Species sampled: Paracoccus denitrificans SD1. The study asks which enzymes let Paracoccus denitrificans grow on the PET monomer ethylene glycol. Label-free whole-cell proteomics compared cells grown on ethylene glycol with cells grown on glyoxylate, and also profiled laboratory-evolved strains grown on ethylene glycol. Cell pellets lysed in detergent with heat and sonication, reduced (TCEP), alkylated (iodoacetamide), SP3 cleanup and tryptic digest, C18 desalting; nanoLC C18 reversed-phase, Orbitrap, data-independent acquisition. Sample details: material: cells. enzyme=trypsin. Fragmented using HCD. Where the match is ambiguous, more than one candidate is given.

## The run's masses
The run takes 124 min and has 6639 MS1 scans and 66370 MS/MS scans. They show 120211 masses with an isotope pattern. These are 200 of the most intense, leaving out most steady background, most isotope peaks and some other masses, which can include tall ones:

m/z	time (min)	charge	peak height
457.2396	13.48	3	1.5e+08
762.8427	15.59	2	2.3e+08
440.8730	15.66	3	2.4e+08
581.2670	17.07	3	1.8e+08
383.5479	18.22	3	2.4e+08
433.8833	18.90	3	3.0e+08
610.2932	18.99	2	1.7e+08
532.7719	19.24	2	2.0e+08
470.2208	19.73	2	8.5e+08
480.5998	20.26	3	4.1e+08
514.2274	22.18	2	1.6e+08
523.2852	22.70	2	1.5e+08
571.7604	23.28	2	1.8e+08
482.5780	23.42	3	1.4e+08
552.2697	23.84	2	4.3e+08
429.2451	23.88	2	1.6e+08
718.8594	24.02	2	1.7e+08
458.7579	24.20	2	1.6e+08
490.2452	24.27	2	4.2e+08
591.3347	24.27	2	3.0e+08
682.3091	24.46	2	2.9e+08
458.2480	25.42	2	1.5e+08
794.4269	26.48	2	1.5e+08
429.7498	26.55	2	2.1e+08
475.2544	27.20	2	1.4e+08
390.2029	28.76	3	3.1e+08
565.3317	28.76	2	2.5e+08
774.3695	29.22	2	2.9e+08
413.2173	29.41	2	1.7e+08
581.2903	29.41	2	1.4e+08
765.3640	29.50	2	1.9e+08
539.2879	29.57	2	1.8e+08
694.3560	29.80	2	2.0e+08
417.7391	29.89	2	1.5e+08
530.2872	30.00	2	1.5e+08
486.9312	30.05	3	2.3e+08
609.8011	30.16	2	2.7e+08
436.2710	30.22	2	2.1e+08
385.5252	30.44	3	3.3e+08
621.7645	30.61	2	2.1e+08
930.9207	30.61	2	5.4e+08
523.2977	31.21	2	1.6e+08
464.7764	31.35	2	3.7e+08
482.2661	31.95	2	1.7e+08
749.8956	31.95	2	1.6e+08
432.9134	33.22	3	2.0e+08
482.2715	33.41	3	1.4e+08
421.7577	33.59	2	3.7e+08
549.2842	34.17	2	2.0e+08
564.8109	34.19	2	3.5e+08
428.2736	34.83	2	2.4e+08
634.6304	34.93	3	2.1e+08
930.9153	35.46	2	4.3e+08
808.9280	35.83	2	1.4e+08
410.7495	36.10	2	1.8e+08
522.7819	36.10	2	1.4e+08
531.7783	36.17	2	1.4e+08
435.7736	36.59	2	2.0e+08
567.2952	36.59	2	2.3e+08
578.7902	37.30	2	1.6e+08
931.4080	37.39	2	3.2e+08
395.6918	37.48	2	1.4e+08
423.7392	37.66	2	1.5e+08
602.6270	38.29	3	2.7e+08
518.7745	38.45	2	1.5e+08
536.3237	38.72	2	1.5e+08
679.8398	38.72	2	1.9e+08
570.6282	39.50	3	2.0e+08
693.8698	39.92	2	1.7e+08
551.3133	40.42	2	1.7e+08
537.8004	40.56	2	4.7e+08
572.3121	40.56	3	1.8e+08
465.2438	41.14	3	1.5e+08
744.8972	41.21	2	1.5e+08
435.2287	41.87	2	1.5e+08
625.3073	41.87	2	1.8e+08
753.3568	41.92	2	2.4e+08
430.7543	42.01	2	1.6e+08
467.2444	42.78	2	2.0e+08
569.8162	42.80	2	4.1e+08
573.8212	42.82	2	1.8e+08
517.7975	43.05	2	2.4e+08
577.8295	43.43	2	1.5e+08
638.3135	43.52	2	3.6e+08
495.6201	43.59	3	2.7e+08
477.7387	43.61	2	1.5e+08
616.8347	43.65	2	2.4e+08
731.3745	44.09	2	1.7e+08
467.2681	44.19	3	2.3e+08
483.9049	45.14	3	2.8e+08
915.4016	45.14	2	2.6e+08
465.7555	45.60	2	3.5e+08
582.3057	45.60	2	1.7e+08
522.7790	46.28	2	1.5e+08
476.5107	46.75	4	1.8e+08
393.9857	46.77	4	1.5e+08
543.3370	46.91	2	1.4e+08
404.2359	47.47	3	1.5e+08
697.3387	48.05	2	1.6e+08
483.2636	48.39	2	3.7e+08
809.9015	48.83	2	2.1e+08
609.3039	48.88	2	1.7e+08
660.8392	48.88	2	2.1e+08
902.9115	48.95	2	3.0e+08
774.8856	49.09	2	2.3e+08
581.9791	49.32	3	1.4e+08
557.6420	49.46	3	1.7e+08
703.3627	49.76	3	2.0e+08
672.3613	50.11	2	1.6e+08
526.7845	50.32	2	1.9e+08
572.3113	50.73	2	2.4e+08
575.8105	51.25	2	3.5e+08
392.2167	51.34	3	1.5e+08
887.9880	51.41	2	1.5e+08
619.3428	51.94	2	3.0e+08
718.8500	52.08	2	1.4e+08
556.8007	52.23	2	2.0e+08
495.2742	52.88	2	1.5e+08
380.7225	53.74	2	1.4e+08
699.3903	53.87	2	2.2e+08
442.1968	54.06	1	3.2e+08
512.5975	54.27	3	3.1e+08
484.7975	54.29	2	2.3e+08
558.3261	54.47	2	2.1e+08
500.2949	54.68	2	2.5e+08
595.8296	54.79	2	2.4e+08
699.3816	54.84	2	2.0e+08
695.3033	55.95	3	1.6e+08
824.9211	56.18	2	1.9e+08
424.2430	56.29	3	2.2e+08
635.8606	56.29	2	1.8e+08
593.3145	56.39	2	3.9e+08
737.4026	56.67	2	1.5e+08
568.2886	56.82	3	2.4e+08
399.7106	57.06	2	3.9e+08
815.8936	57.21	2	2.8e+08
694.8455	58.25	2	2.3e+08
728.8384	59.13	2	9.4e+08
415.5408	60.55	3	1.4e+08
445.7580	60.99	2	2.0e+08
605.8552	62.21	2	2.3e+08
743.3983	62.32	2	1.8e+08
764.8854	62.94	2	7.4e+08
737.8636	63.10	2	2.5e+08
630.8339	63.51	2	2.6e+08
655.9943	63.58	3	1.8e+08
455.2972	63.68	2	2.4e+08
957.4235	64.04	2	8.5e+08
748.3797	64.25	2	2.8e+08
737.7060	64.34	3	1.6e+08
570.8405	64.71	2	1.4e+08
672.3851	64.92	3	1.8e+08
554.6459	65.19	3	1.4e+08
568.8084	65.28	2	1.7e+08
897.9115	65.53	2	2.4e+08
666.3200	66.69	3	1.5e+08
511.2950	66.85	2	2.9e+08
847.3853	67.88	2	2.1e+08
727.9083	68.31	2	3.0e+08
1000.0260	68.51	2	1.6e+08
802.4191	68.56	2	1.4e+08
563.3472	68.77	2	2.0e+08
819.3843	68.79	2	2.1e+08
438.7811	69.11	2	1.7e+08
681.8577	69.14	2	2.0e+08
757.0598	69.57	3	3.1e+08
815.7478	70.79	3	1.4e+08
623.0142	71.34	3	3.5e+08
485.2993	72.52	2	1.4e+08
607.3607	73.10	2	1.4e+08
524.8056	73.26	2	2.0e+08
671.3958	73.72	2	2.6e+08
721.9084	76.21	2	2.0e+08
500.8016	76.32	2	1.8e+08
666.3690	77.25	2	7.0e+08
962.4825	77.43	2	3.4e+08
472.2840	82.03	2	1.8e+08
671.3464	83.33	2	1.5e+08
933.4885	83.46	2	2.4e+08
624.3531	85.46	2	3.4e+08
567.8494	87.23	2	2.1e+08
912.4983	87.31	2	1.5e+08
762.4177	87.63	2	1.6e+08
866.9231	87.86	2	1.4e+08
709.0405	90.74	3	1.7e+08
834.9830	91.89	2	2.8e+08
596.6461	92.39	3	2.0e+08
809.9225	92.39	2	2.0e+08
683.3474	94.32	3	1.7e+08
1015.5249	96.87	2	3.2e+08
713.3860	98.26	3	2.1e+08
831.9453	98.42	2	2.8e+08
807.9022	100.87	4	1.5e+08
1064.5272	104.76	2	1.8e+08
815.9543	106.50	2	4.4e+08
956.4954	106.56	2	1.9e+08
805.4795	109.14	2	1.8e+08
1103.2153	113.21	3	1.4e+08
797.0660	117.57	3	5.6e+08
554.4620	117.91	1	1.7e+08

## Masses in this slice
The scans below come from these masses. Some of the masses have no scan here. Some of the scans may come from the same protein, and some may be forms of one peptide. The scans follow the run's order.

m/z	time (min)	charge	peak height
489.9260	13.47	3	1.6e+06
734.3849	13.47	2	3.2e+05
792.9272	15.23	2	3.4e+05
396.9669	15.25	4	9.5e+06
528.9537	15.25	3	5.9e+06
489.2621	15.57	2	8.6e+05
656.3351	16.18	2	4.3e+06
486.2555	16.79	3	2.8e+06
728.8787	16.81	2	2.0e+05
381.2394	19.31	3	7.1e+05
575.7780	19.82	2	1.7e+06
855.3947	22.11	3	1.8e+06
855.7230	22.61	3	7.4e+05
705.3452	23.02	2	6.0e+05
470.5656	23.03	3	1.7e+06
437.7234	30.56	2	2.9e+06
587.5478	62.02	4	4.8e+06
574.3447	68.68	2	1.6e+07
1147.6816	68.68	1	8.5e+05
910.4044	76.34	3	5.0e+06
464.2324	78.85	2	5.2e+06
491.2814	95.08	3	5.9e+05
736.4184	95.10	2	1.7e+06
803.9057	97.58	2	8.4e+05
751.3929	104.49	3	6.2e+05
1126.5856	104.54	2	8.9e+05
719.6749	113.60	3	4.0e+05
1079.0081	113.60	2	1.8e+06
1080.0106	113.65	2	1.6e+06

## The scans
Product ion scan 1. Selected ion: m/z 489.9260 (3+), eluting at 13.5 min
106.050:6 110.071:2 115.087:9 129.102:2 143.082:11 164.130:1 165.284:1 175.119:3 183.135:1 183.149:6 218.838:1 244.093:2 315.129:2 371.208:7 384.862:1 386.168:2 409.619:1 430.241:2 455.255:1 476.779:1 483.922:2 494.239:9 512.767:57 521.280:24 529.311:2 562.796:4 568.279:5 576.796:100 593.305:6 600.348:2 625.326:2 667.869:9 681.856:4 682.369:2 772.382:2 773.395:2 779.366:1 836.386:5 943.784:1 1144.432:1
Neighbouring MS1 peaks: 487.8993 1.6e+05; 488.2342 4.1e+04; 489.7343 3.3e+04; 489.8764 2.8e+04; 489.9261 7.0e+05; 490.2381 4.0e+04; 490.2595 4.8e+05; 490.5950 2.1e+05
Interpreted peaks: {"106.050": "y1+ +S", "371.208": "b6++", "455.255": "b8++ +PA", "512.767": "b9++ +D", "576.796": "b10++ +Q", "625.326": "b11++ +P", "681.856": "b12++ +L", "568.279": "b5-NH3+", "483.922": "precursor-H2O+++", "244.093": "int. DQ", "315.129": "int. ADQ"}
Best hit: RTQAQRPADQPLS (confidence 99%)

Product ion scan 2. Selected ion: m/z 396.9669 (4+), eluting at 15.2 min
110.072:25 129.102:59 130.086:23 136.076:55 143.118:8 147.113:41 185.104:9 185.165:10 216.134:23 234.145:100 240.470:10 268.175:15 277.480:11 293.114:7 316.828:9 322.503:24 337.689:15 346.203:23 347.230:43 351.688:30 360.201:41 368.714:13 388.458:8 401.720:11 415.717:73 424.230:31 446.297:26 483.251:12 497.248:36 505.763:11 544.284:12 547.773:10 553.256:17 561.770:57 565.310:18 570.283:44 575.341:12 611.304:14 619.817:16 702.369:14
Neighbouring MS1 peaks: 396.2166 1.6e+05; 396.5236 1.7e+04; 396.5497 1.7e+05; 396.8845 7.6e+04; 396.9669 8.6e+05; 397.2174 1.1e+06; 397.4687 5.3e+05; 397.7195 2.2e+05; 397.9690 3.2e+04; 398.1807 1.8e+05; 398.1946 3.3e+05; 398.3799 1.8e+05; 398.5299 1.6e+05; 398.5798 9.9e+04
Interpreted peaks: {"147.113": "y1+ +K", "234.145": "y2+ +S", "347.230": "y3+ +I", "446.297": "y4+ +V", "575.341": "y5+ +E", "360.201": "b6++", "240.470": "b6+++", "424.230": "b7++ +Q", "505.763": "b8++ +Y", "570.283": "b9++ +E", "619.817": "b10++ +V", "129.102": "y1-H2O+", "130.086": "y1-NH3+", "216.134": "y2-H2O+", "268.175": "b2-NH3+", "565.310": "b5-NH3+", "702.369": "b6-NH3+", "351.688": "b6-NH3++", "415.717": "b7-NH3++", "497.248": "b8-NH3++", "561.770": "b9-NH3++", "611.304": "b10-NH3++", "293.114": "int. YE", "110.072": "H immonium", "136.076": "Y immonium"}
Best hit: KRPAEHQYEVISK (confidence 99%)

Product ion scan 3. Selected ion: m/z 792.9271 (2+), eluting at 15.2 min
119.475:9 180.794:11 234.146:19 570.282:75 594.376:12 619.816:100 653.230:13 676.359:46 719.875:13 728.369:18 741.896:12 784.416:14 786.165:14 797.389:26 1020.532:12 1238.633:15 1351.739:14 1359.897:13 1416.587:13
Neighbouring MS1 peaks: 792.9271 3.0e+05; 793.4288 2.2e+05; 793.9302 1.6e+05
The same neutral mass as scan 2, in a different charge state and at about the same time. Shared peaks include scan 2's b9++, b10++ and y2+.
Interpreted peaks: {"234.146": "y2+ +SK", "570.282": "b9++", "1238.633": "b10+ +V", "619.816": "b10++", "676.359": "b11++ +I", "719.875": "b12++ +S", "784.416": "precursor-NH3++"}
Best hit: KRPAEHQYEVISK (confidence 90%)

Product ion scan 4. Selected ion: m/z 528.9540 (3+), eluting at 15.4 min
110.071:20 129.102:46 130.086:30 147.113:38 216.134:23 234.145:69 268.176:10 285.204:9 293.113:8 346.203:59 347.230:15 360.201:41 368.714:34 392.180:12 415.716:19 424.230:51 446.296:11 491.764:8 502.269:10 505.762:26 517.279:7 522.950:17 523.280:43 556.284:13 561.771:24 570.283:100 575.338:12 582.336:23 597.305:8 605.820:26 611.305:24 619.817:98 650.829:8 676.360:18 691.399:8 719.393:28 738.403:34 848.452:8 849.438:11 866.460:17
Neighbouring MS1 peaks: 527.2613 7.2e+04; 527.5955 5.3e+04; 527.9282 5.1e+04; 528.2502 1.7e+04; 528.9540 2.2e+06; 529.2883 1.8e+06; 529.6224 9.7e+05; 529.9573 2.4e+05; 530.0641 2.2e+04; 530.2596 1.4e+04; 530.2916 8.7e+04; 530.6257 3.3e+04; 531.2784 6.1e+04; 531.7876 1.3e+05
Same neutral mass as scan 3, in a different charge state and at about the same time. Shared peaks include that scan's b9++, b10++, b11++ and y2+.
Interpreted peaks: {"147.113": "y1+ +K", "234.145": "y2+ +S", "347.230": "y3+ +I", "446.296": "y4+ +V", "575.338": "y5+ +E", "738.403": "y6+ +Y", "866.460": "y7+ +Q", "502.269": "y8++ +H", "650.829": "y11++ +PAE", "285.204": "b2+ +KR", "582.336": "b5+ +PAE", "719.393": "b6+ +H", "360.201": "b6++", "424.230": "b7++ +Q", "505.762": "b8++ +Y", "570.283": "b9++ +E", "619.817": "b10++ +V", "676.360": "b11++ +I", "129.102": "y1-H2O+", "130.086": "y1-NH3+", "216.134": "y2-H2O+", "848.452": "y7-H2O+", "849.438": "y7-NH3+", "268.176": "b2-NH3+", "415.716": "b7-NH3++", "561.771": "b9-NH3++", "611.305": "b10-NH3++", "691.399": "a6+", "522.950": "precursor-H2O+++", "523.280": "precursor-NH3+++", "293.113": "int. YE", "392.180": "int. YEV", "110.071": "H immonium"}
Best hit: KRPAEHQYEVISK (confidence 99%)

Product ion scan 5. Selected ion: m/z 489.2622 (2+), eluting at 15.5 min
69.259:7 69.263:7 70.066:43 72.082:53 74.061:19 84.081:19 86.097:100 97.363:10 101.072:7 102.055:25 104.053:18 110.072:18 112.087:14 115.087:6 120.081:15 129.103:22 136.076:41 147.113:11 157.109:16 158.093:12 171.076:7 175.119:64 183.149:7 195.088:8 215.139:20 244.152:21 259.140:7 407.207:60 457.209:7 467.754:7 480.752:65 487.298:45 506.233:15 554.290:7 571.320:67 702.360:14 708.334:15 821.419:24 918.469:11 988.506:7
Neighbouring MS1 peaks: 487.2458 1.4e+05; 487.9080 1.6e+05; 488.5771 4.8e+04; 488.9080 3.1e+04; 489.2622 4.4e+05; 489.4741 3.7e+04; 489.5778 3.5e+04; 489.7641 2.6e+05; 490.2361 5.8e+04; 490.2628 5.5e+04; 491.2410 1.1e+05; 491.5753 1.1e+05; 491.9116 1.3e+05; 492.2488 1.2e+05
Interpreted peaks: {"175.119": "y1+ +R", "407.207": "y3+ +MT", "708.334": "y6+ +VSD", "821.419": "y7+ +I", "571.320": "b5+", "702.360": "b6+ +M", "157.109": "y1-H2O+", "158.093": "y1-NH3+", "259.140": "y2-NH3+", "554.290": "b5-NH3+", "480.752": "precursor-NH3++", "72.082": "V immonium", "74.061": "T immonium", "86.097": "L/I immonium", "104.053": "M immonium", "112.087": "R-NH3 immonium"}
Best hit: RIVSDMTR (confidence 99%)

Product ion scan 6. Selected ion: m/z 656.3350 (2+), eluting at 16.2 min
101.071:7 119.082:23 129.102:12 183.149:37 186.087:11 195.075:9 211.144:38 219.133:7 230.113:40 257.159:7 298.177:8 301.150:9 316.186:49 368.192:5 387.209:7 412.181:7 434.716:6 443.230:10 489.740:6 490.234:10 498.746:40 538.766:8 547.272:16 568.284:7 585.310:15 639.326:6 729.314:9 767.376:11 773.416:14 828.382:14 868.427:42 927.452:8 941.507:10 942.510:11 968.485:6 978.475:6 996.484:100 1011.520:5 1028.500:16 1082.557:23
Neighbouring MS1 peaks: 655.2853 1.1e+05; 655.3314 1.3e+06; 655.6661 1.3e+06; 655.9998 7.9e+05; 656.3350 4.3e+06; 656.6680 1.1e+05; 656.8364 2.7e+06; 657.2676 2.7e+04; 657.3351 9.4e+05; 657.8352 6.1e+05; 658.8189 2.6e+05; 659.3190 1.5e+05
Compared with scan 1, this peptide measures about 156.10 Da lighter. Moved by the same mass, divided by the ion's charge: that scan's b9++ to 434.716 (b8++ here), b10++ to 498.746 (b9++ here), b11++ to 547.272 (b10++ here).
Interpreted peaks: {"219.133": "y2+ +LS", "316.186": "y3+ +P", "1011.520": "y9+", "1082.557": "y10+ +A", "230.113": "b2+ +TQ", "301.150": "b3+ +A", "585.310": "b5+ +QR", "868.427": "b8+ +PAD", "434.716": "b8++", "996.484": "b9+ +Q", "498.746": "b9++", "547.272": "b10++ +P", "298.177": "y3-H2O+", "412.181": "b4-NH3+", "568.284": "b5-NH3+", "978.475": "b9-H2O+", "489.740": "b9-H2O++", "490.234": "b9-NH3++", "968.485": "a9+", "183.149": "int. PL-CO", "211.144": "int. PL", "101.071": "Q immonium"}
Best hit: TQAQRPADQPLS (confidence 99%)
Probable co-eluting peptide: GGAVTVVSAHDDGK (2+, m/z 656.83): b3+ 186.087, y7+ 729.314, y8+ 828.382, y9+ 927.452, y10+ 1028.500

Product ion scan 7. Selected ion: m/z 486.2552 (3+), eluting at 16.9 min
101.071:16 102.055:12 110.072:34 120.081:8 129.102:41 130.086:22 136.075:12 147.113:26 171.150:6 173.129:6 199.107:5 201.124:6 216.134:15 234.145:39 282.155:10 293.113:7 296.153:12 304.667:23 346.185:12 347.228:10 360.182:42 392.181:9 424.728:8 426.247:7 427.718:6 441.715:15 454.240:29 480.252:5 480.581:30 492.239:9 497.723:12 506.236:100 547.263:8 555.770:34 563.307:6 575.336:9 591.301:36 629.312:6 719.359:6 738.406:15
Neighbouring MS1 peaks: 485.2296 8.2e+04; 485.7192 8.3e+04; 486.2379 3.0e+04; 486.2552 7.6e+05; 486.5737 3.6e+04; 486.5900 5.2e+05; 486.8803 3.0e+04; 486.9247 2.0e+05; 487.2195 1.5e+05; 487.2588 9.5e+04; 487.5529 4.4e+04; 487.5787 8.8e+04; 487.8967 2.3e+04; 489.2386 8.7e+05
Against scan 2, the neutral mass is about 128.09 Da lighter. Recurring here: that scan's y1+, y2+, y3+ and y5+. Moved by the same mass, divided by the ion's charge: scan 2's b6++ to 296.153 (b5++ here), b7++ to 360.182 (b6++ here), b8++ to 441.715 (b7++ here), b9++ to 506.236 (b8++ here), b10++ to 555.770 (b9++ here).
Interpreted peaks: {"147.113": "y1+ +K", "234.145": "y2+ +S", "347.228": "y3+ +I", "575.336": "y5+ +EV", "738.406": "y6+ +Y", "454.240": "b4+", "591.301": "b5+ +H", "296.153": "b5++", "719.359": "b6+ +Q", "360.182": "b6++", "441.715": "b7++ +Y", "506.236": "b8++ +E", "555.770": "b9++ +V", "129.102": "y1-H2O+", "130.086": "y1-NH3+", "216.134": "y2-H2O+", "424.728": "y7-H2O++", "497.723": "b8-NH3++", "547.263": "b9-NH3++", "426.247": "a4+", "563.307": "a5+", "480.252": "precursor-H2O+++", "480.581": "precursor-NH3+++", "173.129": "int. IS-CO", "201.124": "int. IS", "293.113": "int. YE", "392.181": "int. YEV", "101.071": "Q immonium", "102.055": "E immonium", "110.072": "H immonium", "136.075": "Y immonium"}
Best hit: RPAEHQYEVISK (confidence 99%)

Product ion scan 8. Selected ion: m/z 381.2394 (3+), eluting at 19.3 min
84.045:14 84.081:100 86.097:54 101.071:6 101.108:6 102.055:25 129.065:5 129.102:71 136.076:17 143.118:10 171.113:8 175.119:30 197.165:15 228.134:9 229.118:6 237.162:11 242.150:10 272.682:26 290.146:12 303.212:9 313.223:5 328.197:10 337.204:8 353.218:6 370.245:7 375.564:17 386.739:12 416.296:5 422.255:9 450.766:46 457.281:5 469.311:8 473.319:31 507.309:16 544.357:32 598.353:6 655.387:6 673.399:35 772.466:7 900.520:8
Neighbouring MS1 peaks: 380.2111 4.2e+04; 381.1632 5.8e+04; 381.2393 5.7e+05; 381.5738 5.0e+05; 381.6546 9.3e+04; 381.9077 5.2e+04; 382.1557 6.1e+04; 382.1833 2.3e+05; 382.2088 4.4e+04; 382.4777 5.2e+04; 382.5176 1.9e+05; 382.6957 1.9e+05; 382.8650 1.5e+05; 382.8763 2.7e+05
Interpreted peaks: {"175.119": "y1+ +R", "303.212": "y2+ +K", "416.296": "y3+ +L", "473.319": "y4+ +G", "237.162": "y4++", "544.357": "y5+ +A", "272.682": "y5++", "673.399": "y6+ +E", "337.204": "y6++", "772.466": "y7+ +V", "386.739": "y7++", "422.255": "y8++ +A", "900.520": "y9+ +G", "450.766": "y9++", "507.309": "y10++ +I", "370.245": "b4+", "469.311": "b5+ +V", "598.353": "b6+ +E", "655.387": "y6-H2O+", "328.197": "y6-H2O++", "353.218": "b4-NH3+", "101.108": "a1+", "375.564": "precursor-NH3+++", "101.071": "int. GA-CO", "129.065": "int. GA", "143.118": "int. IG-CO", "171.113": "int. IG", "228.134": "int. GAV", "229.118": "int. VE", "242.150": "int. IGA", "84.045": "E-H2O immonium", "84.081": "K-NH3 immonium", "86.097": "L/I immonium", "102.055": "E immonium"}
Best hit: KIGAVEAGLKR (confidence 99%)

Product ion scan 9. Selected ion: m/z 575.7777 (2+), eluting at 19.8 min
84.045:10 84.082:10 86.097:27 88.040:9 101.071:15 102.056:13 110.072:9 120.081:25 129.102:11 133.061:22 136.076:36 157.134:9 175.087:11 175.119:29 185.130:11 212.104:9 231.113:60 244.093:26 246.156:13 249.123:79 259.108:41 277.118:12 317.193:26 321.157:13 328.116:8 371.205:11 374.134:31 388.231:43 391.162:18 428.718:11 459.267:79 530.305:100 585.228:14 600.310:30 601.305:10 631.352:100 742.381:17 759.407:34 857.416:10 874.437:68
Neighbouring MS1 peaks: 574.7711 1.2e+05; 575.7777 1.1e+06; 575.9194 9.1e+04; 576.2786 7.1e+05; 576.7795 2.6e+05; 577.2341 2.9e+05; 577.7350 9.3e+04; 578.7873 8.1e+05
Interpreted peaks: {"175.119": "y1+ +R", "246.156": "y2+ +A", "317.193": "y3+ +A", "388.231": "y4+ +A", "459.267": "y5+ +A", "530.305": "y6+ +A", "631.352": "y7+ +T", "759.407": "y8+ +Q", "874.437": "y9+ +D", "277.118": "b2+ +EF", "371.205": "y4-NH3+", "742.381": "y8-NH3+", "857.416": "y9-NH3+", "428.718": "y9-H2O++", "259.108": "b2-H2O+", "374.134": "b3-H2O+", "102.056": "a1+", "249.123": "a2+", "244.093": "int. DQ", "391.162": "int. FDQ", "84.045": "E-H2O immonium", "88.040": "D immonium", "101.071": "Q immonium", "120.081": "F immonium"}
Best hit: EFDQTAAAAAR (confidence 99%)

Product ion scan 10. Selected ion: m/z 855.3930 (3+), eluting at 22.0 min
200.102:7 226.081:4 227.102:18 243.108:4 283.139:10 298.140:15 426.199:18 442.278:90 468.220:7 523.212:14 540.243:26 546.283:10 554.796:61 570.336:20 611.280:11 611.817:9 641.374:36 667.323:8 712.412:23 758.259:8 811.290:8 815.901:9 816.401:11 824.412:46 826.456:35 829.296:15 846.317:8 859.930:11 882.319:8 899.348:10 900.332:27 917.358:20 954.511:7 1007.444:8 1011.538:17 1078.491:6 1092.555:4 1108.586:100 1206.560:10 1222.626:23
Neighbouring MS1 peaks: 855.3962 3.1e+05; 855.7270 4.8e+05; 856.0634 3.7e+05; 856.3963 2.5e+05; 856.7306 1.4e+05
Interpreted peaks: {"442.278": "y4+", "570.336": "y5+ +Q", "641.374": "y6+ +A", "712.412": "y7+ +A", "826.456": "y8+ +N", "954.511": "y9+ +Q", "1011.538": "y10+ +G", "1108.586": "y11+ +P", "554.796": "y11++", "1222.626": "y12+ +N", "611.817": "y12++", "824.412": "y16++", "859.930": "y17++ +A", "846.317": "b9+", "917.358": "b10+ +A", "546.283": "y11-NH3++", "815.901": "y16-NH3++", "758.259": "b8-NH3+", "829.296": "b9-NH3+", "899.348": "b10-H2O+", "900.332": "b10-NH3+", "200.102": "int. AQ", "227.102": "int. PE", "243.108": "int. QN", "283.139": "int. PGQ", "298.140": "int. APE", "426.199": "int. PEAQ", "468.220": "int. PGQNA", "540.243": "int. PEAQN", "816.401": "y16-NH3++ isotope"}
Best hit: SDENNSGAAAPEAQNPGQNAAQPAVR (confidence 90%)

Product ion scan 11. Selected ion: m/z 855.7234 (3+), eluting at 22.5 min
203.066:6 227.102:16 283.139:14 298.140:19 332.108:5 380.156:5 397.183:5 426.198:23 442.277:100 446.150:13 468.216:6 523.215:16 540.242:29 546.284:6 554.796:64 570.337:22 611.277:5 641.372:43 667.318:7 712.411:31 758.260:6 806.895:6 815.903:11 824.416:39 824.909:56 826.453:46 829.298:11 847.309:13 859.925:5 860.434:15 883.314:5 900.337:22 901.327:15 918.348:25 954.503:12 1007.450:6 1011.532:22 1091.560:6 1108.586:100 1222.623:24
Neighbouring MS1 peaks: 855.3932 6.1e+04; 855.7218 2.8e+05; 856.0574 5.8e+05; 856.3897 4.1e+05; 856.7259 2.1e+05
Against scan 10, this peptide measures about 0.99 Da heavier. Shared peaks include scan 10's y8+, y9+, y10+, y11+, y11++, y12+, y16++ and y17++. Shifted by that mass: that scan's b9+ to 847.309, b10+ to 918.348.
Interpreted peaks: {"442.277": "y4+", "570.337": "y5+ +Q", "641.372": "y6+ +A", "712.411": "y7+ +A", "826.453": "y8+ +N", "954.503": "y9+ +Q", "1011.532": "y10+ +G", "1108.586": "y11+ +P", "554.796": "y11++", "1222.623": "y12+ +N", "824.416": "y16++", "859.925": "y17++ +A", "203.066": "b2+ +SD", "332.108": "b3+ +E", "446.150": "b4+ +N", "847.309": "b9+", "918.348": "b10+ +A", "1091.560": "y11-NH3+", "546.284": "y11-NH3++", "815.903": "y16-NH3++", "758.260": "b8-H2O+", "829.298": "b9-H2O+", "900.337": "b10-H2O+", "901.327": "b10-NH3+", "227.102": "int. PE", "283.139": "int. PGQ", "298.140": "int. APE", "397.183": "int. QNPG", "426.198": "int. PEAQ", "468.216": "int. PGQNA", "540.242": "int. PEAQN"}
Best hit: SDENN[Deamidated]SGAAAPEAQNPGQNAAQPAVR (confidence 80%); alternatively SDEN[Deamidated]NSGAAAPEAQNPGQNAAQPAVR (confidence 15%)

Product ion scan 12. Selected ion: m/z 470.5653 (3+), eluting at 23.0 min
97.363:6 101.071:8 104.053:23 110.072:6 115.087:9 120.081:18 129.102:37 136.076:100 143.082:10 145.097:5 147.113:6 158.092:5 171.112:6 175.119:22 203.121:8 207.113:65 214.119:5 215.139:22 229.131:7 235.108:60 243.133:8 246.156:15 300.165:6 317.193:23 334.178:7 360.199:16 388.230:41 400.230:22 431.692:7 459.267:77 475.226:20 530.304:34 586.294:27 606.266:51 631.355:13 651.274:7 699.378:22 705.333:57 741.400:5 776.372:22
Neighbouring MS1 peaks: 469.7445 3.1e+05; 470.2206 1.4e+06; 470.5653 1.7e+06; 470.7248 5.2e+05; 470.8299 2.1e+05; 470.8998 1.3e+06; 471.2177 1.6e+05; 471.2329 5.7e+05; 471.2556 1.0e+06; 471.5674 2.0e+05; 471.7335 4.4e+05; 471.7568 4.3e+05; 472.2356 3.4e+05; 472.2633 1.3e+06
Against scan 9, the neutral mass is about 259.13 Da heavier. The peaks in common include scan 9's y1+, y2+, y3+, y4+, y5+, y6+ and y7+.
Interpreted peaks: {"175.119": "y1+ +R", "246.156": "y2+ +A", "317.193": "y3+ +A", "388.230": "y4+ +A", "459.267": "y5+ +A", "530.304": "y6+ +A", "631.355": "y7+ +T", "651.274": "b5+", "158.092": "y1-NH3+", "229.131": "y2-NH3+", "300.165": "y3-NH3+", "741.400": "y8-H2O+", "431.692": "b7-H2O++", "214.119": "int. AAA", "101.071": "Q immonium", "104.053": "M immonium", "120.081": "F immonium"}
Best hit: MKEFDQTAAAAAR (confidence 98%)
Probable co-eluting peptide: YAVMDNAR (2+, m/z 470.22): b2+ 235.108, b3+ 334.178, y3+ 360.199, y4+ 475.226, y5+ 606.266, y6+ 705.333, y7+ 776.372

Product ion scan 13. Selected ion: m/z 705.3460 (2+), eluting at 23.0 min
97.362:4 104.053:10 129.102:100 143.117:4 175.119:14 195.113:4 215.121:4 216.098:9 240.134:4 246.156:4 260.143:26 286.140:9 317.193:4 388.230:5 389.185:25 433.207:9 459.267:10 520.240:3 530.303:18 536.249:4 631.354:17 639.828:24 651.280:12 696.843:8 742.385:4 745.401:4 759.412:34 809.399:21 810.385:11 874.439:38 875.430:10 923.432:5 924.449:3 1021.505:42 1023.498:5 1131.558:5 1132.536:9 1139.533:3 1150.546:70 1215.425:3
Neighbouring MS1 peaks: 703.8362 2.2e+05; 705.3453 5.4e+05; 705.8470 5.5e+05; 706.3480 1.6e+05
The same neutral mass as scan 12, at another charge and at about the same time. Recurring here: scan 12's b5+, y1+, y2+, y3+, y4+, y5+, y6+ and y7+.
Interpreted peaks: {"175.119": "y1+ +R", "246.156": "y2+ +A", "317.193": "y3+ +A", "388.230": "y4+ +A", "459.267": "y5+ +A", "530.303": "y6+ +A", "631.354": "y7+ +T", "759.412": "y8+ +Q", "874.439": "y9+ +D", "1021.505": "y10+ +F", "1150.546": "y11+ +E", "639.828": "y12++ +K", "260.143": "b2+ +MK", "389.185": "b3+ +E", "536.249": "b4+ +F", "651.280": "b5+ +D", "742.385": "y8-NH3+", "1132.536": "y11-H2O+", "520.240": "int. KEFD", "104.053": "M immonium"}
Best hit: MKEFDQTAAAAAR (confidence 99%)

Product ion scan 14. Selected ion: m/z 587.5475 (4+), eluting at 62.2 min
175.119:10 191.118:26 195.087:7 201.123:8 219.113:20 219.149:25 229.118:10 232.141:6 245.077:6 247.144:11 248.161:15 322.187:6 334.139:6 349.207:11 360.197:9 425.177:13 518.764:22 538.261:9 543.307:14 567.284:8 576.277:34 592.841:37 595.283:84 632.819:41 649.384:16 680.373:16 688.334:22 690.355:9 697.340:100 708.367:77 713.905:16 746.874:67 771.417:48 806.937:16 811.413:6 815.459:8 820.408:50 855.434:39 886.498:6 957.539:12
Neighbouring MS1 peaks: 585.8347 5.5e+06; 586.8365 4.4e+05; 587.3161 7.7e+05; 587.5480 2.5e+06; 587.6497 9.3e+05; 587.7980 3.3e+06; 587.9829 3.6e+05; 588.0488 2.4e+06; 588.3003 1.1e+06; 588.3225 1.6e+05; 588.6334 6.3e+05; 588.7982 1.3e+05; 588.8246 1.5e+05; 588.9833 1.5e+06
Interpreted peaks: none made
Best hit: no confident match

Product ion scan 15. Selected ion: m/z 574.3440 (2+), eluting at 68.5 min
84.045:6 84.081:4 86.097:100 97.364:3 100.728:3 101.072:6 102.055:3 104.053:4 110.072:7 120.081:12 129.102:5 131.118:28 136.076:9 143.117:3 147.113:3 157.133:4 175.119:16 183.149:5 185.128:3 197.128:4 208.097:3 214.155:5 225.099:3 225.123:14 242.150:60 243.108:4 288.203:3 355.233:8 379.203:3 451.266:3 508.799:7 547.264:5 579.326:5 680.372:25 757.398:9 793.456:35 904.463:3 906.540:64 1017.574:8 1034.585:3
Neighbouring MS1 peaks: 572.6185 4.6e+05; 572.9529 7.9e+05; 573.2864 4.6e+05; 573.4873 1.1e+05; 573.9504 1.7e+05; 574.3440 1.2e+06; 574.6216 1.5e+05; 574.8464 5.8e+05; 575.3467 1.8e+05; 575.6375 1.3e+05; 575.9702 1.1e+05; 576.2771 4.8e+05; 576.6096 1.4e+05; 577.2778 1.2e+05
Interpreted peaks: {"175.119": "y1+ +R", "288.203": "y2+ +I", "451.266": "y3+ +Y", "579.326": "y4+ +Q", "680.372": "y5+ +T", "793.456": "y6+ +L", "906.540": "y7+ +I", "242.150": "b2+ +LQ", "355.233": "b3+ +I", "1017.574": "y8-NH3+", "508.799": "y8-H2O++", "225.123": "b2-NH3+", "214.155": "a2+", "84.045": "Q-NH3 immonium", "86.097": "L/I immonium", "101.072": "Q immonium", "136.076": "Y immonium"}
Best hit: LQILTQYIR (confidence 99%)

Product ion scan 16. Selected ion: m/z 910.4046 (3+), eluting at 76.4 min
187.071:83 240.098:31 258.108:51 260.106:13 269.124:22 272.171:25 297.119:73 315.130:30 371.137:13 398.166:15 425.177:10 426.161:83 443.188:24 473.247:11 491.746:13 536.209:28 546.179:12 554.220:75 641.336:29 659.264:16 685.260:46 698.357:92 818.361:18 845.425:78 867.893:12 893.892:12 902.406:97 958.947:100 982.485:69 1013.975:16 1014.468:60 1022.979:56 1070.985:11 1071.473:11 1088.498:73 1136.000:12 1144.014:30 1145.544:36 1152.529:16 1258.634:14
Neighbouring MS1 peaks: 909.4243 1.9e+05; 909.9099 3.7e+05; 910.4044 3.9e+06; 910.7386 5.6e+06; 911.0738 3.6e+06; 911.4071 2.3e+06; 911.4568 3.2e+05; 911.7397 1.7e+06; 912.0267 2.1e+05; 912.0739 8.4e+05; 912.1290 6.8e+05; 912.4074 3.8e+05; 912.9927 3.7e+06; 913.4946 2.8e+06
Interpreted peaks: none made
Best hit: no peptide assigned

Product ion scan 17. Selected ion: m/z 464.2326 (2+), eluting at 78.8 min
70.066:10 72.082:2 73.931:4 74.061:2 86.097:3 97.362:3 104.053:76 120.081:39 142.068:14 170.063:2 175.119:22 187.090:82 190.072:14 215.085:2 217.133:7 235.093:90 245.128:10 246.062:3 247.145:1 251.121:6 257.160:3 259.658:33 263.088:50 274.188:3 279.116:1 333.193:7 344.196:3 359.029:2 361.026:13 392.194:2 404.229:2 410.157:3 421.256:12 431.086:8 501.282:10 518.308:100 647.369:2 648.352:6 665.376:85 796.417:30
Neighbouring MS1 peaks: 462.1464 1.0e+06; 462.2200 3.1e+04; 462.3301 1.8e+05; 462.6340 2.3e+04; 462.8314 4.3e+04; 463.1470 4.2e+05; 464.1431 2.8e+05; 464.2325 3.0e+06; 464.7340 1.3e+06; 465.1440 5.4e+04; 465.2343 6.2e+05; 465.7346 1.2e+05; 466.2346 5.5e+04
Interpreted peaks: {"175.119": "y1+ +R", "274.188": "y2+ +V", "421.256": "y3+ +F", "518.308": "y4+ +P", "259.658": "y4++", "665.376": "y5+ +F", "333.193": "y5++", "796.417": "y6+ +M", "263.088": "b2+ +MM", "410.157": "b3+ +F", "257.160": "y2-NH3+", "404.229": "y3-NH3+", "501.282": "y4-NH3+", "648.352": "y5-NH3+", "235.093": "a2+", "217.133": "int. FP-CO", "245.128": "int. FP", "247.145": "int. FV", "251.121": "int. MF-CO", "279.116": "int. MF", "344.196": "int. PFV", "392.194": "int. FPF", "70.066": "P immonium", "72.082": "V immonium", "104.053": "M immonium", "120.081": "F immonium"}
Best hit: MMFPFVR (confidence 99%)

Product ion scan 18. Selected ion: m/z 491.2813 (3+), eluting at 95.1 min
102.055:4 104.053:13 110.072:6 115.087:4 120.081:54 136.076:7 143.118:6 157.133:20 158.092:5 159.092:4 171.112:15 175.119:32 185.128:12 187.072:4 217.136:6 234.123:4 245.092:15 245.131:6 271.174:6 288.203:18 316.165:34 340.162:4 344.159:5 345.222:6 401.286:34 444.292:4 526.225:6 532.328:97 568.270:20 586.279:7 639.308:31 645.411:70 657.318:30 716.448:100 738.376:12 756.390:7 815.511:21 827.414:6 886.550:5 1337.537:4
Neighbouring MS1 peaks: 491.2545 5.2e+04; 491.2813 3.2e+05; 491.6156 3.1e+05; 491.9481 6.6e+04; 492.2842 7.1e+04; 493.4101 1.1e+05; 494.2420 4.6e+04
Interpreted peaks: {"175.119": "y1+ +R", "288.203": "y2+ +L", "401.286": "y3+ +I", "532.328": "y4+ +M", "645.411": "y5+ +L", "716.448": "y6+ +A", "815.511": "y7+ +V", "886.550": "y8+ +A", "171.112": "b2+ +LG", "586.279": "b7+", "657.318": "b8+ +A", "756.390": "b9+ +V", "827.414": "b10+ +A", "158.092": "y1-NH3+", "271.174": "y2-NH3+", "568.270": "b7-H2O+", "639.308": "b8-H2O+", "738.376": "b9-H2O+", "143.118": "a2+", "157.133": "int. AL-CO", "185.128": "int. AL", "187.072": "int. GE", "217.136": "int. LM-CO", "245.131": "int. LM", "102.055": "E immonium", "104.053": "M immonium"}
Best hit: LGEGTGAAVALMILR (confidence 99%)

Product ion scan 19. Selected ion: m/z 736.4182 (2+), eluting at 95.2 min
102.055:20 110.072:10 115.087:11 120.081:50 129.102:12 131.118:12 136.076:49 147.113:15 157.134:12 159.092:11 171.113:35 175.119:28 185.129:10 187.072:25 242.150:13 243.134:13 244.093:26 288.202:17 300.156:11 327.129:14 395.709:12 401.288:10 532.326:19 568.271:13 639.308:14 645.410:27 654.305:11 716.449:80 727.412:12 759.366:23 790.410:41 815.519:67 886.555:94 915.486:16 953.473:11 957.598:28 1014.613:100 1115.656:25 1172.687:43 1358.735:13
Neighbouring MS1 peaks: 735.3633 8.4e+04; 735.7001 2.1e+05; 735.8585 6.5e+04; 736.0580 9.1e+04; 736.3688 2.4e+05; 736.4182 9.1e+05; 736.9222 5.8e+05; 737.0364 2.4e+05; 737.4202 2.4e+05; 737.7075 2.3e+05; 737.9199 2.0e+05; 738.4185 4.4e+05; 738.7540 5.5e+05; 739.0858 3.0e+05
Same neutral mass as scan 18, at another charge and at about the same time. Shared peaks include that scan's y1+, y2+, y3+, y4+, y5+, y6+, y7+ and y8+.
Interpreted peaks: {"175.119": "y1+ +R", "288.202": "y2+ +L", "401.288": "y3+ +I", "532.326": "y4+ +M", "645.410": "y5+ +L", "716.449": "y6+ +A", "815.519": "y7+ +V", "886.555": "y8+ +A", "957.598": "y9+ +A", "1014.613": "y10+ +G", "1115.656": "y11+ +T", "1172.687": "y12+ +G", "1358.735": "y14+ +GE", "171.113": "b2+ +LG", "300.156": "b3+ +E", "568.271": "b7-H2O+", "639.308": "b8-H2O+", "727.412": "precursor-H2O++", "157.134": "int. AL-CO", "185.129": "int. AL", "187.072": "int. GE", "242.150": "int. AAV", "244.093": "int. GEG", "102.055": "E immonium"}
Best hit: LGEGTGAAVALMILR (confidence 99%)

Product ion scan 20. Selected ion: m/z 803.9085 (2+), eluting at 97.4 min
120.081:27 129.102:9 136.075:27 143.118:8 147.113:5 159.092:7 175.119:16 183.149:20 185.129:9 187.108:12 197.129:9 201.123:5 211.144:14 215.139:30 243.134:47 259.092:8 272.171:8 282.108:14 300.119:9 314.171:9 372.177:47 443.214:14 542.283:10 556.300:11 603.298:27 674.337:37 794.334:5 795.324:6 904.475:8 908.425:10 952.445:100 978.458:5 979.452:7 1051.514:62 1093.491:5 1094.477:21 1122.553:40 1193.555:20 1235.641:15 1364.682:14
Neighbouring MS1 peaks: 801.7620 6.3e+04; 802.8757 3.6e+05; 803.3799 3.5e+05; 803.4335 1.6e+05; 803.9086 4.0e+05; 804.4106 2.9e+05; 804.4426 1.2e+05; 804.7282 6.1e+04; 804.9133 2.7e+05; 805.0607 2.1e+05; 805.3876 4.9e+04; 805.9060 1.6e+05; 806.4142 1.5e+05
Interpreted peaks: {"175.119": "y1+ +R", "603.298": "y5+", "674.337": "y6+ +A", "952.445": "y8+ +FM", "1051.514": "y9+ +V", "1122.553": "y10+ +A", "1235.641": "y11+ +L", "1364.682": "y12+ +E", "243.134": "b2+ +LE", "372.177": "b3+ +E", "556.300": "b5+ +LA", "215.139": "a2+", "185.129": "int. LA", "259.092": "int. EE", "314.171": "int. ELA", "443.214": "int. EELA", "120.081": "F immonium", "159.092": "W immonium"}
Best hit: LEELAVFMAGWQGR (confidence 99%)

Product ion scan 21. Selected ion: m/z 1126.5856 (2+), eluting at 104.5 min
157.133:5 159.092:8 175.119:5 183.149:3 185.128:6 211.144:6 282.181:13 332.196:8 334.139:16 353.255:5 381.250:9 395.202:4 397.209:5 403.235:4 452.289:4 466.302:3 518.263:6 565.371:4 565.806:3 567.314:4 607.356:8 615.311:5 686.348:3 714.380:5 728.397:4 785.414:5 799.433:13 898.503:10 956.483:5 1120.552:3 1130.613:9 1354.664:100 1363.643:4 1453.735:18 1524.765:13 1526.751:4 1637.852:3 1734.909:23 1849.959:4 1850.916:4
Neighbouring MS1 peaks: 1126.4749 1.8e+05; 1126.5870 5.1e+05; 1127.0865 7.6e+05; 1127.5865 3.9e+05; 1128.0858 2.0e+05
Interpreted peaks: {"175.119": "y1+ +R", "395.202": "y3+ +GY", "607.356": "y5+ +LV", "956.483": "y8+ +SFD", "1354.664": "y12+", "1453.735": "y13+ +V", "1524.765": "y14+ +A", "1637.852": "y15+ +L", "1734.909": "y16+ +P", "185.128": "b2+ +AI", "332.196": "b3+ +F", "403.235": "b4+ +A", "518.263": "b5+ +D", "615.311": "b6+ +P", "728.397": "b7+ +L", "799.433": "b8+ +A", "898.503": "b9+ +V", "157.133": "a2+", "183.149": "int. PL-CO", "211.144": "int. PL", "282.181": "int. PLA", "334.139": "int. FAD", "381.250": "int. PLAV", "397.209": "int. ADPL"}
Best hit: AIFADPLAVPTAESFDLVGYR (confidence 99%)

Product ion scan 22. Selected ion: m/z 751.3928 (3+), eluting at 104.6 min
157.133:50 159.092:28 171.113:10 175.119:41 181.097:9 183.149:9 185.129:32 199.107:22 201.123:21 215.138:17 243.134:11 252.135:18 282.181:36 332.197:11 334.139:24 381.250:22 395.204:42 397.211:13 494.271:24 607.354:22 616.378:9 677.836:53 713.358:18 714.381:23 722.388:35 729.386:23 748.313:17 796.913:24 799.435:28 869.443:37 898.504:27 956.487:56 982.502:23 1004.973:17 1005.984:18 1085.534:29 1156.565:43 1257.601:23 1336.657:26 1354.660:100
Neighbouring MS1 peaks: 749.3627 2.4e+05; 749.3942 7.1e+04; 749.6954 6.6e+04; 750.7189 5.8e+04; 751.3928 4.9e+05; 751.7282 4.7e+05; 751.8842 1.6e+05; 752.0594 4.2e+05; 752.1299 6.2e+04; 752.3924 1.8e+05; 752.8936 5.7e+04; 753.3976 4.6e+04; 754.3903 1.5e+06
The same neutral mass as scan 21, at another charge and at about the same time. Recurring here: that scan's b3+, b8+, b9+, y1+, y3+, y5+, y8+ and y12+.
Interpreted peaks: {"175.119": "y1+ +R", "395.204": "y3+ +GY", "494.271": "y4+ +V", "607.354": "y5+ +L", "722.388": "y6+ +D", "869.443": "y7+ +F", "956.487": "y8+ +S", "1085.534": "y9+ +E", "1156.565": "y10+ +A", "1257.601": "y11+ +T", "1354.660": "y12+ +P", "677.836": "y12++", "185.129": "b2+ +AI", "332.197": "b3+ +F", "799.435": "b8+", "898.504": "b9+ +V", "1336.657": "y12-H2O+", "157.133": "a2+", "171.113": "int. AV", "181.097": "int. PT-H2O", "199.107": "int. PT", "282.181": "int. PLA", "334.139": "int. FAD", "381.250": "int. PLAV", "397.211": "int. ADPL"}
Best hit: AIFADPLAVPTAESFDLVGYR (confidence 99%)

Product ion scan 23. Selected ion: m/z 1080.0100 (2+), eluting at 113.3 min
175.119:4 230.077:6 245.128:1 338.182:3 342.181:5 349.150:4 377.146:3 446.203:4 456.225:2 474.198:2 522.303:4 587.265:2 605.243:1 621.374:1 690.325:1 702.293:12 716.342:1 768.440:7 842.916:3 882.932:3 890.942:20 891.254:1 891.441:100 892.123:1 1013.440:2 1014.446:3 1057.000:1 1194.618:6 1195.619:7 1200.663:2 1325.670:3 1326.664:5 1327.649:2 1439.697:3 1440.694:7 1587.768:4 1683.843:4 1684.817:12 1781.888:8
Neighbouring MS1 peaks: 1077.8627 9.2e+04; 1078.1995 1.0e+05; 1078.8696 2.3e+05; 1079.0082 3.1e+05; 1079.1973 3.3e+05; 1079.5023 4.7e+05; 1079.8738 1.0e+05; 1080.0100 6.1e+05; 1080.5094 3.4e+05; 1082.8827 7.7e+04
Interpreted peaks: {"175.119": "y1+ +R", "338.182": "y2+ +Y", "522.303": "y4+ +AL", "621.374": "y5+ +V", "768.440": "y6+ +F", "1194.618": "y10+", "1439.697": "y12+ +NM", "890.942": "y15++ +PPF", "230.077": "b3+ +DGG", "377.146": "b4+ +F", "474.198": "b5+ +P", "349.150": "a4+", "446.203": "a5+", "342.181": "int. FPP", "456.225": "int. PPFN", "587.265": "int. PPFNM", "605.243": "int. PFNMD", "702.293": "int. PPFNMD", "891.441": "y15++ isotope", "1195.619": "y10+ isotope", "1440.694": "y12+ isotope"}
Best hit: DGGFPPFNMDPVDFVALYR with an M+2 precursor (confidence 75%); alternatively DGGFPPFN[Deamidated]MDPVDFVALYR with an M+1 precursor (confidence 25%)

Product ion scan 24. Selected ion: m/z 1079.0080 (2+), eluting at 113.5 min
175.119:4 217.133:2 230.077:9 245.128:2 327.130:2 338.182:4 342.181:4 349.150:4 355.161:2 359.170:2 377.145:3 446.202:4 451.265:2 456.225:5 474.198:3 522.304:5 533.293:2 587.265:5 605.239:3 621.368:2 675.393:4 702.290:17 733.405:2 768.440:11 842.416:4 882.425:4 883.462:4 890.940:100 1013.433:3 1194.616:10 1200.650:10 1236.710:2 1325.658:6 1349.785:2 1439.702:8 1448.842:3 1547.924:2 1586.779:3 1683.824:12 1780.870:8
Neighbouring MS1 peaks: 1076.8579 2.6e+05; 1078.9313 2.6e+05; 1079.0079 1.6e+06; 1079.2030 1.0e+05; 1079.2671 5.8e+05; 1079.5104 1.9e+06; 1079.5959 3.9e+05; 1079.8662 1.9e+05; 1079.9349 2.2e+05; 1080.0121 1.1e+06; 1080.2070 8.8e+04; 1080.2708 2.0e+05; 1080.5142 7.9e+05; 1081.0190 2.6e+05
Interpreted peaks: {"175.119": "y1+ +R", "338.182": "y2+ +Y", "451.265": "y3+ +L", "522.304": "y4+ +A", "621.368": "y5+ +V", "768.440": "y6+ +F", "883.462": "y7+ +D", "1194.616": "y10+ +DPV", "1325.658": "y11+ +M", "1439.702": "y12+ +N", "1586.779": "y13+ +F", "1683.824": "y14+ +P", "842.416": "y14++", "1780.870": "y15+ +P", "890.940": "y15++", "230.077": "b3+ +DGG", "377.145": "b4+ +F", "474.198": "b5+ +P", "882.425": "y15-NH3++", "349.150": "a4+", "446.202": "a5+", "217.133": "int. FP-CO", "245.128": "int. FP", "342.181": "int. FPP", "359.170": "int. PFN", "456.225": "int. PPFN", "587.265": "int. PPFNM", "605.239": "int. PFNMD", "702.290": "int. PPFNMD"}
Best hit: DGGFPPFNMDPVDFVALYR (confidence 99%)
Probable co-eluting peptide: GGTLVVVRPEVELVVTASDIPEQITVDLTGK (3+, m/z 1078.93): y5+ 533.293, y7+ 733.405, y11+ 1200.650, b13+ 1349.785, b14+ 1448.842, b15+ 1547.924

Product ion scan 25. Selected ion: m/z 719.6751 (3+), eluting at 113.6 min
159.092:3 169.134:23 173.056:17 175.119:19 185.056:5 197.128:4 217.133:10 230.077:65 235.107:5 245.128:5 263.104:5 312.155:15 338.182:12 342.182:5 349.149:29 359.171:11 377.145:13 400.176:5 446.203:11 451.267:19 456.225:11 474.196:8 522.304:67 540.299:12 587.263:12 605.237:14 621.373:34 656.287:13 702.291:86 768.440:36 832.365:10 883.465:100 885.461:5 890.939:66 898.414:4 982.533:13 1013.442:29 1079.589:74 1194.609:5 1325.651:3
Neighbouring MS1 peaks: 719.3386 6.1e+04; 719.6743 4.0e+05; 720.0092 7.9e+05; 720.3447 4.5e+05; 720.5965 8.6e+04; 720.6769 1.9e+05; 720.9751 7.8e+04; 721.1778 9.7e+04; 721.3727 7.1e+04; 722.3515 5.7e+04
The same neutral mass as scan 24, in a different charge state and at about the same time. Shared peaks include that scan's y3+, y4+, y5+, y6+, y7+, y10+, y11+ and y15++.
Interpreted peaks: {"175.119": "y1+ +R", "338.182": "y2+ +Y", "451.267": "y3+ +L", "522.304": "y4+ +A", "621.373": "y5+ +V", "768.440": "y6+ +F", "883.465": "y7+ +D", "982.533": "y8+ +V", "1079.589": "y9+ +P", "540.299": "y9++", "1194.609": "y10+ +D", "1325.651": "y11+ +M", "890.939": "y15++", "173.056": "b2+ +DG", "230.077": "b3+ +G", "377.145": "b4+ +F", "474.196": "b5+ +P", "832.365": "b8+ +PFN", "349.149": "a4+", "446.203": "a5+", "169.134": "int. PV-CO", "197.128": "int. PV", "217.133": "int. FP-CO", "235.107": "int. DF-CO", "245.128": "int. FP", "263.104": "int. DF", "312.155": "int. DPV", "342.182": "int. FPP", "359.171": "int. PFN", "456.225": "int. PPFN", "587.263": "int. PPFNM", "605.237": "int. PFNMD", "702.291": "int. PPFNMD"}
Best hit: DGGFPPFNMDPVDFVALYR (confidence 99%)

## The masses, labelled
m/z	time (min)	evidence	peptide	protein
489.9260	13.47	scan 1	RTQAQRPADQPLS	secB
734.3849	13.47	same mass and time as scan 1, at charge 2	RTQAQRPADQPLS	secB
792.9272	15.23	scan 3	KRPAEHQYEVISK	secB
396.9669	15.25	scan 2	KRPAEHQYEVISK	secB
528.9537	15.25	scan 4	KRPAEHQYEVISK	secB
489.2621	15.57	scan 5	RIVSDMTR	secB
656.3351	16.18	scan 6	TQAQRPADQPLS	secB
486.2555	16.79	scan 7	RPAEHQYEVISK	secB
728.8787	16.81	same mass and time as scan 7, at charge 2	RPAEHQYEVISK	secB
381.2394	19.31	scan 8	KIGAVEAGLKR	cobT
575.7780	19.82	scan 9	EFDQTAAAAAR	cobT
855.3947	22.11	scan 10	SDENNSGAAAPEAQNPGQNAAQPAVR	secB
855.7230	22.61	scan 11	SDENN[Deamidated]SGAAAPEAQNPGQNAAQPAVR (site uncertain)	secB
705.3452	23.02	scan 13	MKEFDQTAAAAAR	cobT
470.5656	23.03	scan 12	MKEFDQTAAAAAR	cobT
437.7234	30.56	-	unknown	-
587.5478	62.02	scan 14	unknown	-
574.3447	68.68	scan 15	LQILTQYIR	secB
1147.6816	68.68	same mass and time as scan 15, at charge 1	LQILTQYIR	secB
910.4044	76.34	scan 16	unknown	-
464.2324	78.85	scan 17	MMFPFVR	secB
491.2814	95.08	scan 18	LGEGTGAAVALMILR	cobT
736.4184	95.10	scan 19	LGEGTGAAVALMILR	cobT
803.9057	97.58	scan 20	LEELAVFMAGWQGR	cobT
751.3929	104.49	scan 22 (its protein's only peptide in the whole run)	AIFADPLAVPTAESFDLVGYR	Carbohydrate ABC transporter membrane protein 2, CUT1 family (A1B4W3) (rests on one peptide)
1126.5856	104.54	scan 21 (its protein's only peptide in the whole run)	AIFADPLAVPTAESFDLVGYR	Carbohydrate ABC transporter membrane protein 2, CUT1 family (A1B4W3) (rests on one peptide)
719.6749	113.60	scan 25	DGGFPPFNMDPVDFVALYR	secB
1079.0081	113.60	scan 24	DGGFPPFNMDPVDFVALYR	secB
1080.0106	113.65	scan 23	DGGFPPFNMDPVDFVALYR with an M+2 precursor (uncertain)	secB

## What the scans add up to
- Scans 1, 2, 3, 4, 5, 6, 7, 10, 11, 15, 17, 23, 24 and 25: 9 peptides of Protein-export protein SecB (secB, A1B5S4). These scans cover residues 2-36, 68-80, 126-159 and 165-177 of its 177 residues.
- Scans 8, 9, 12, 13, 18, 19 and 20: 5 peptides of Nicotinate-nucleotide--dimethylbenzimidazole phosphoribosyltransferase (cobT, A1B2C3). These scans cover residues 1-13, 29-42, 185-195 and 286-300 of its 318 residues.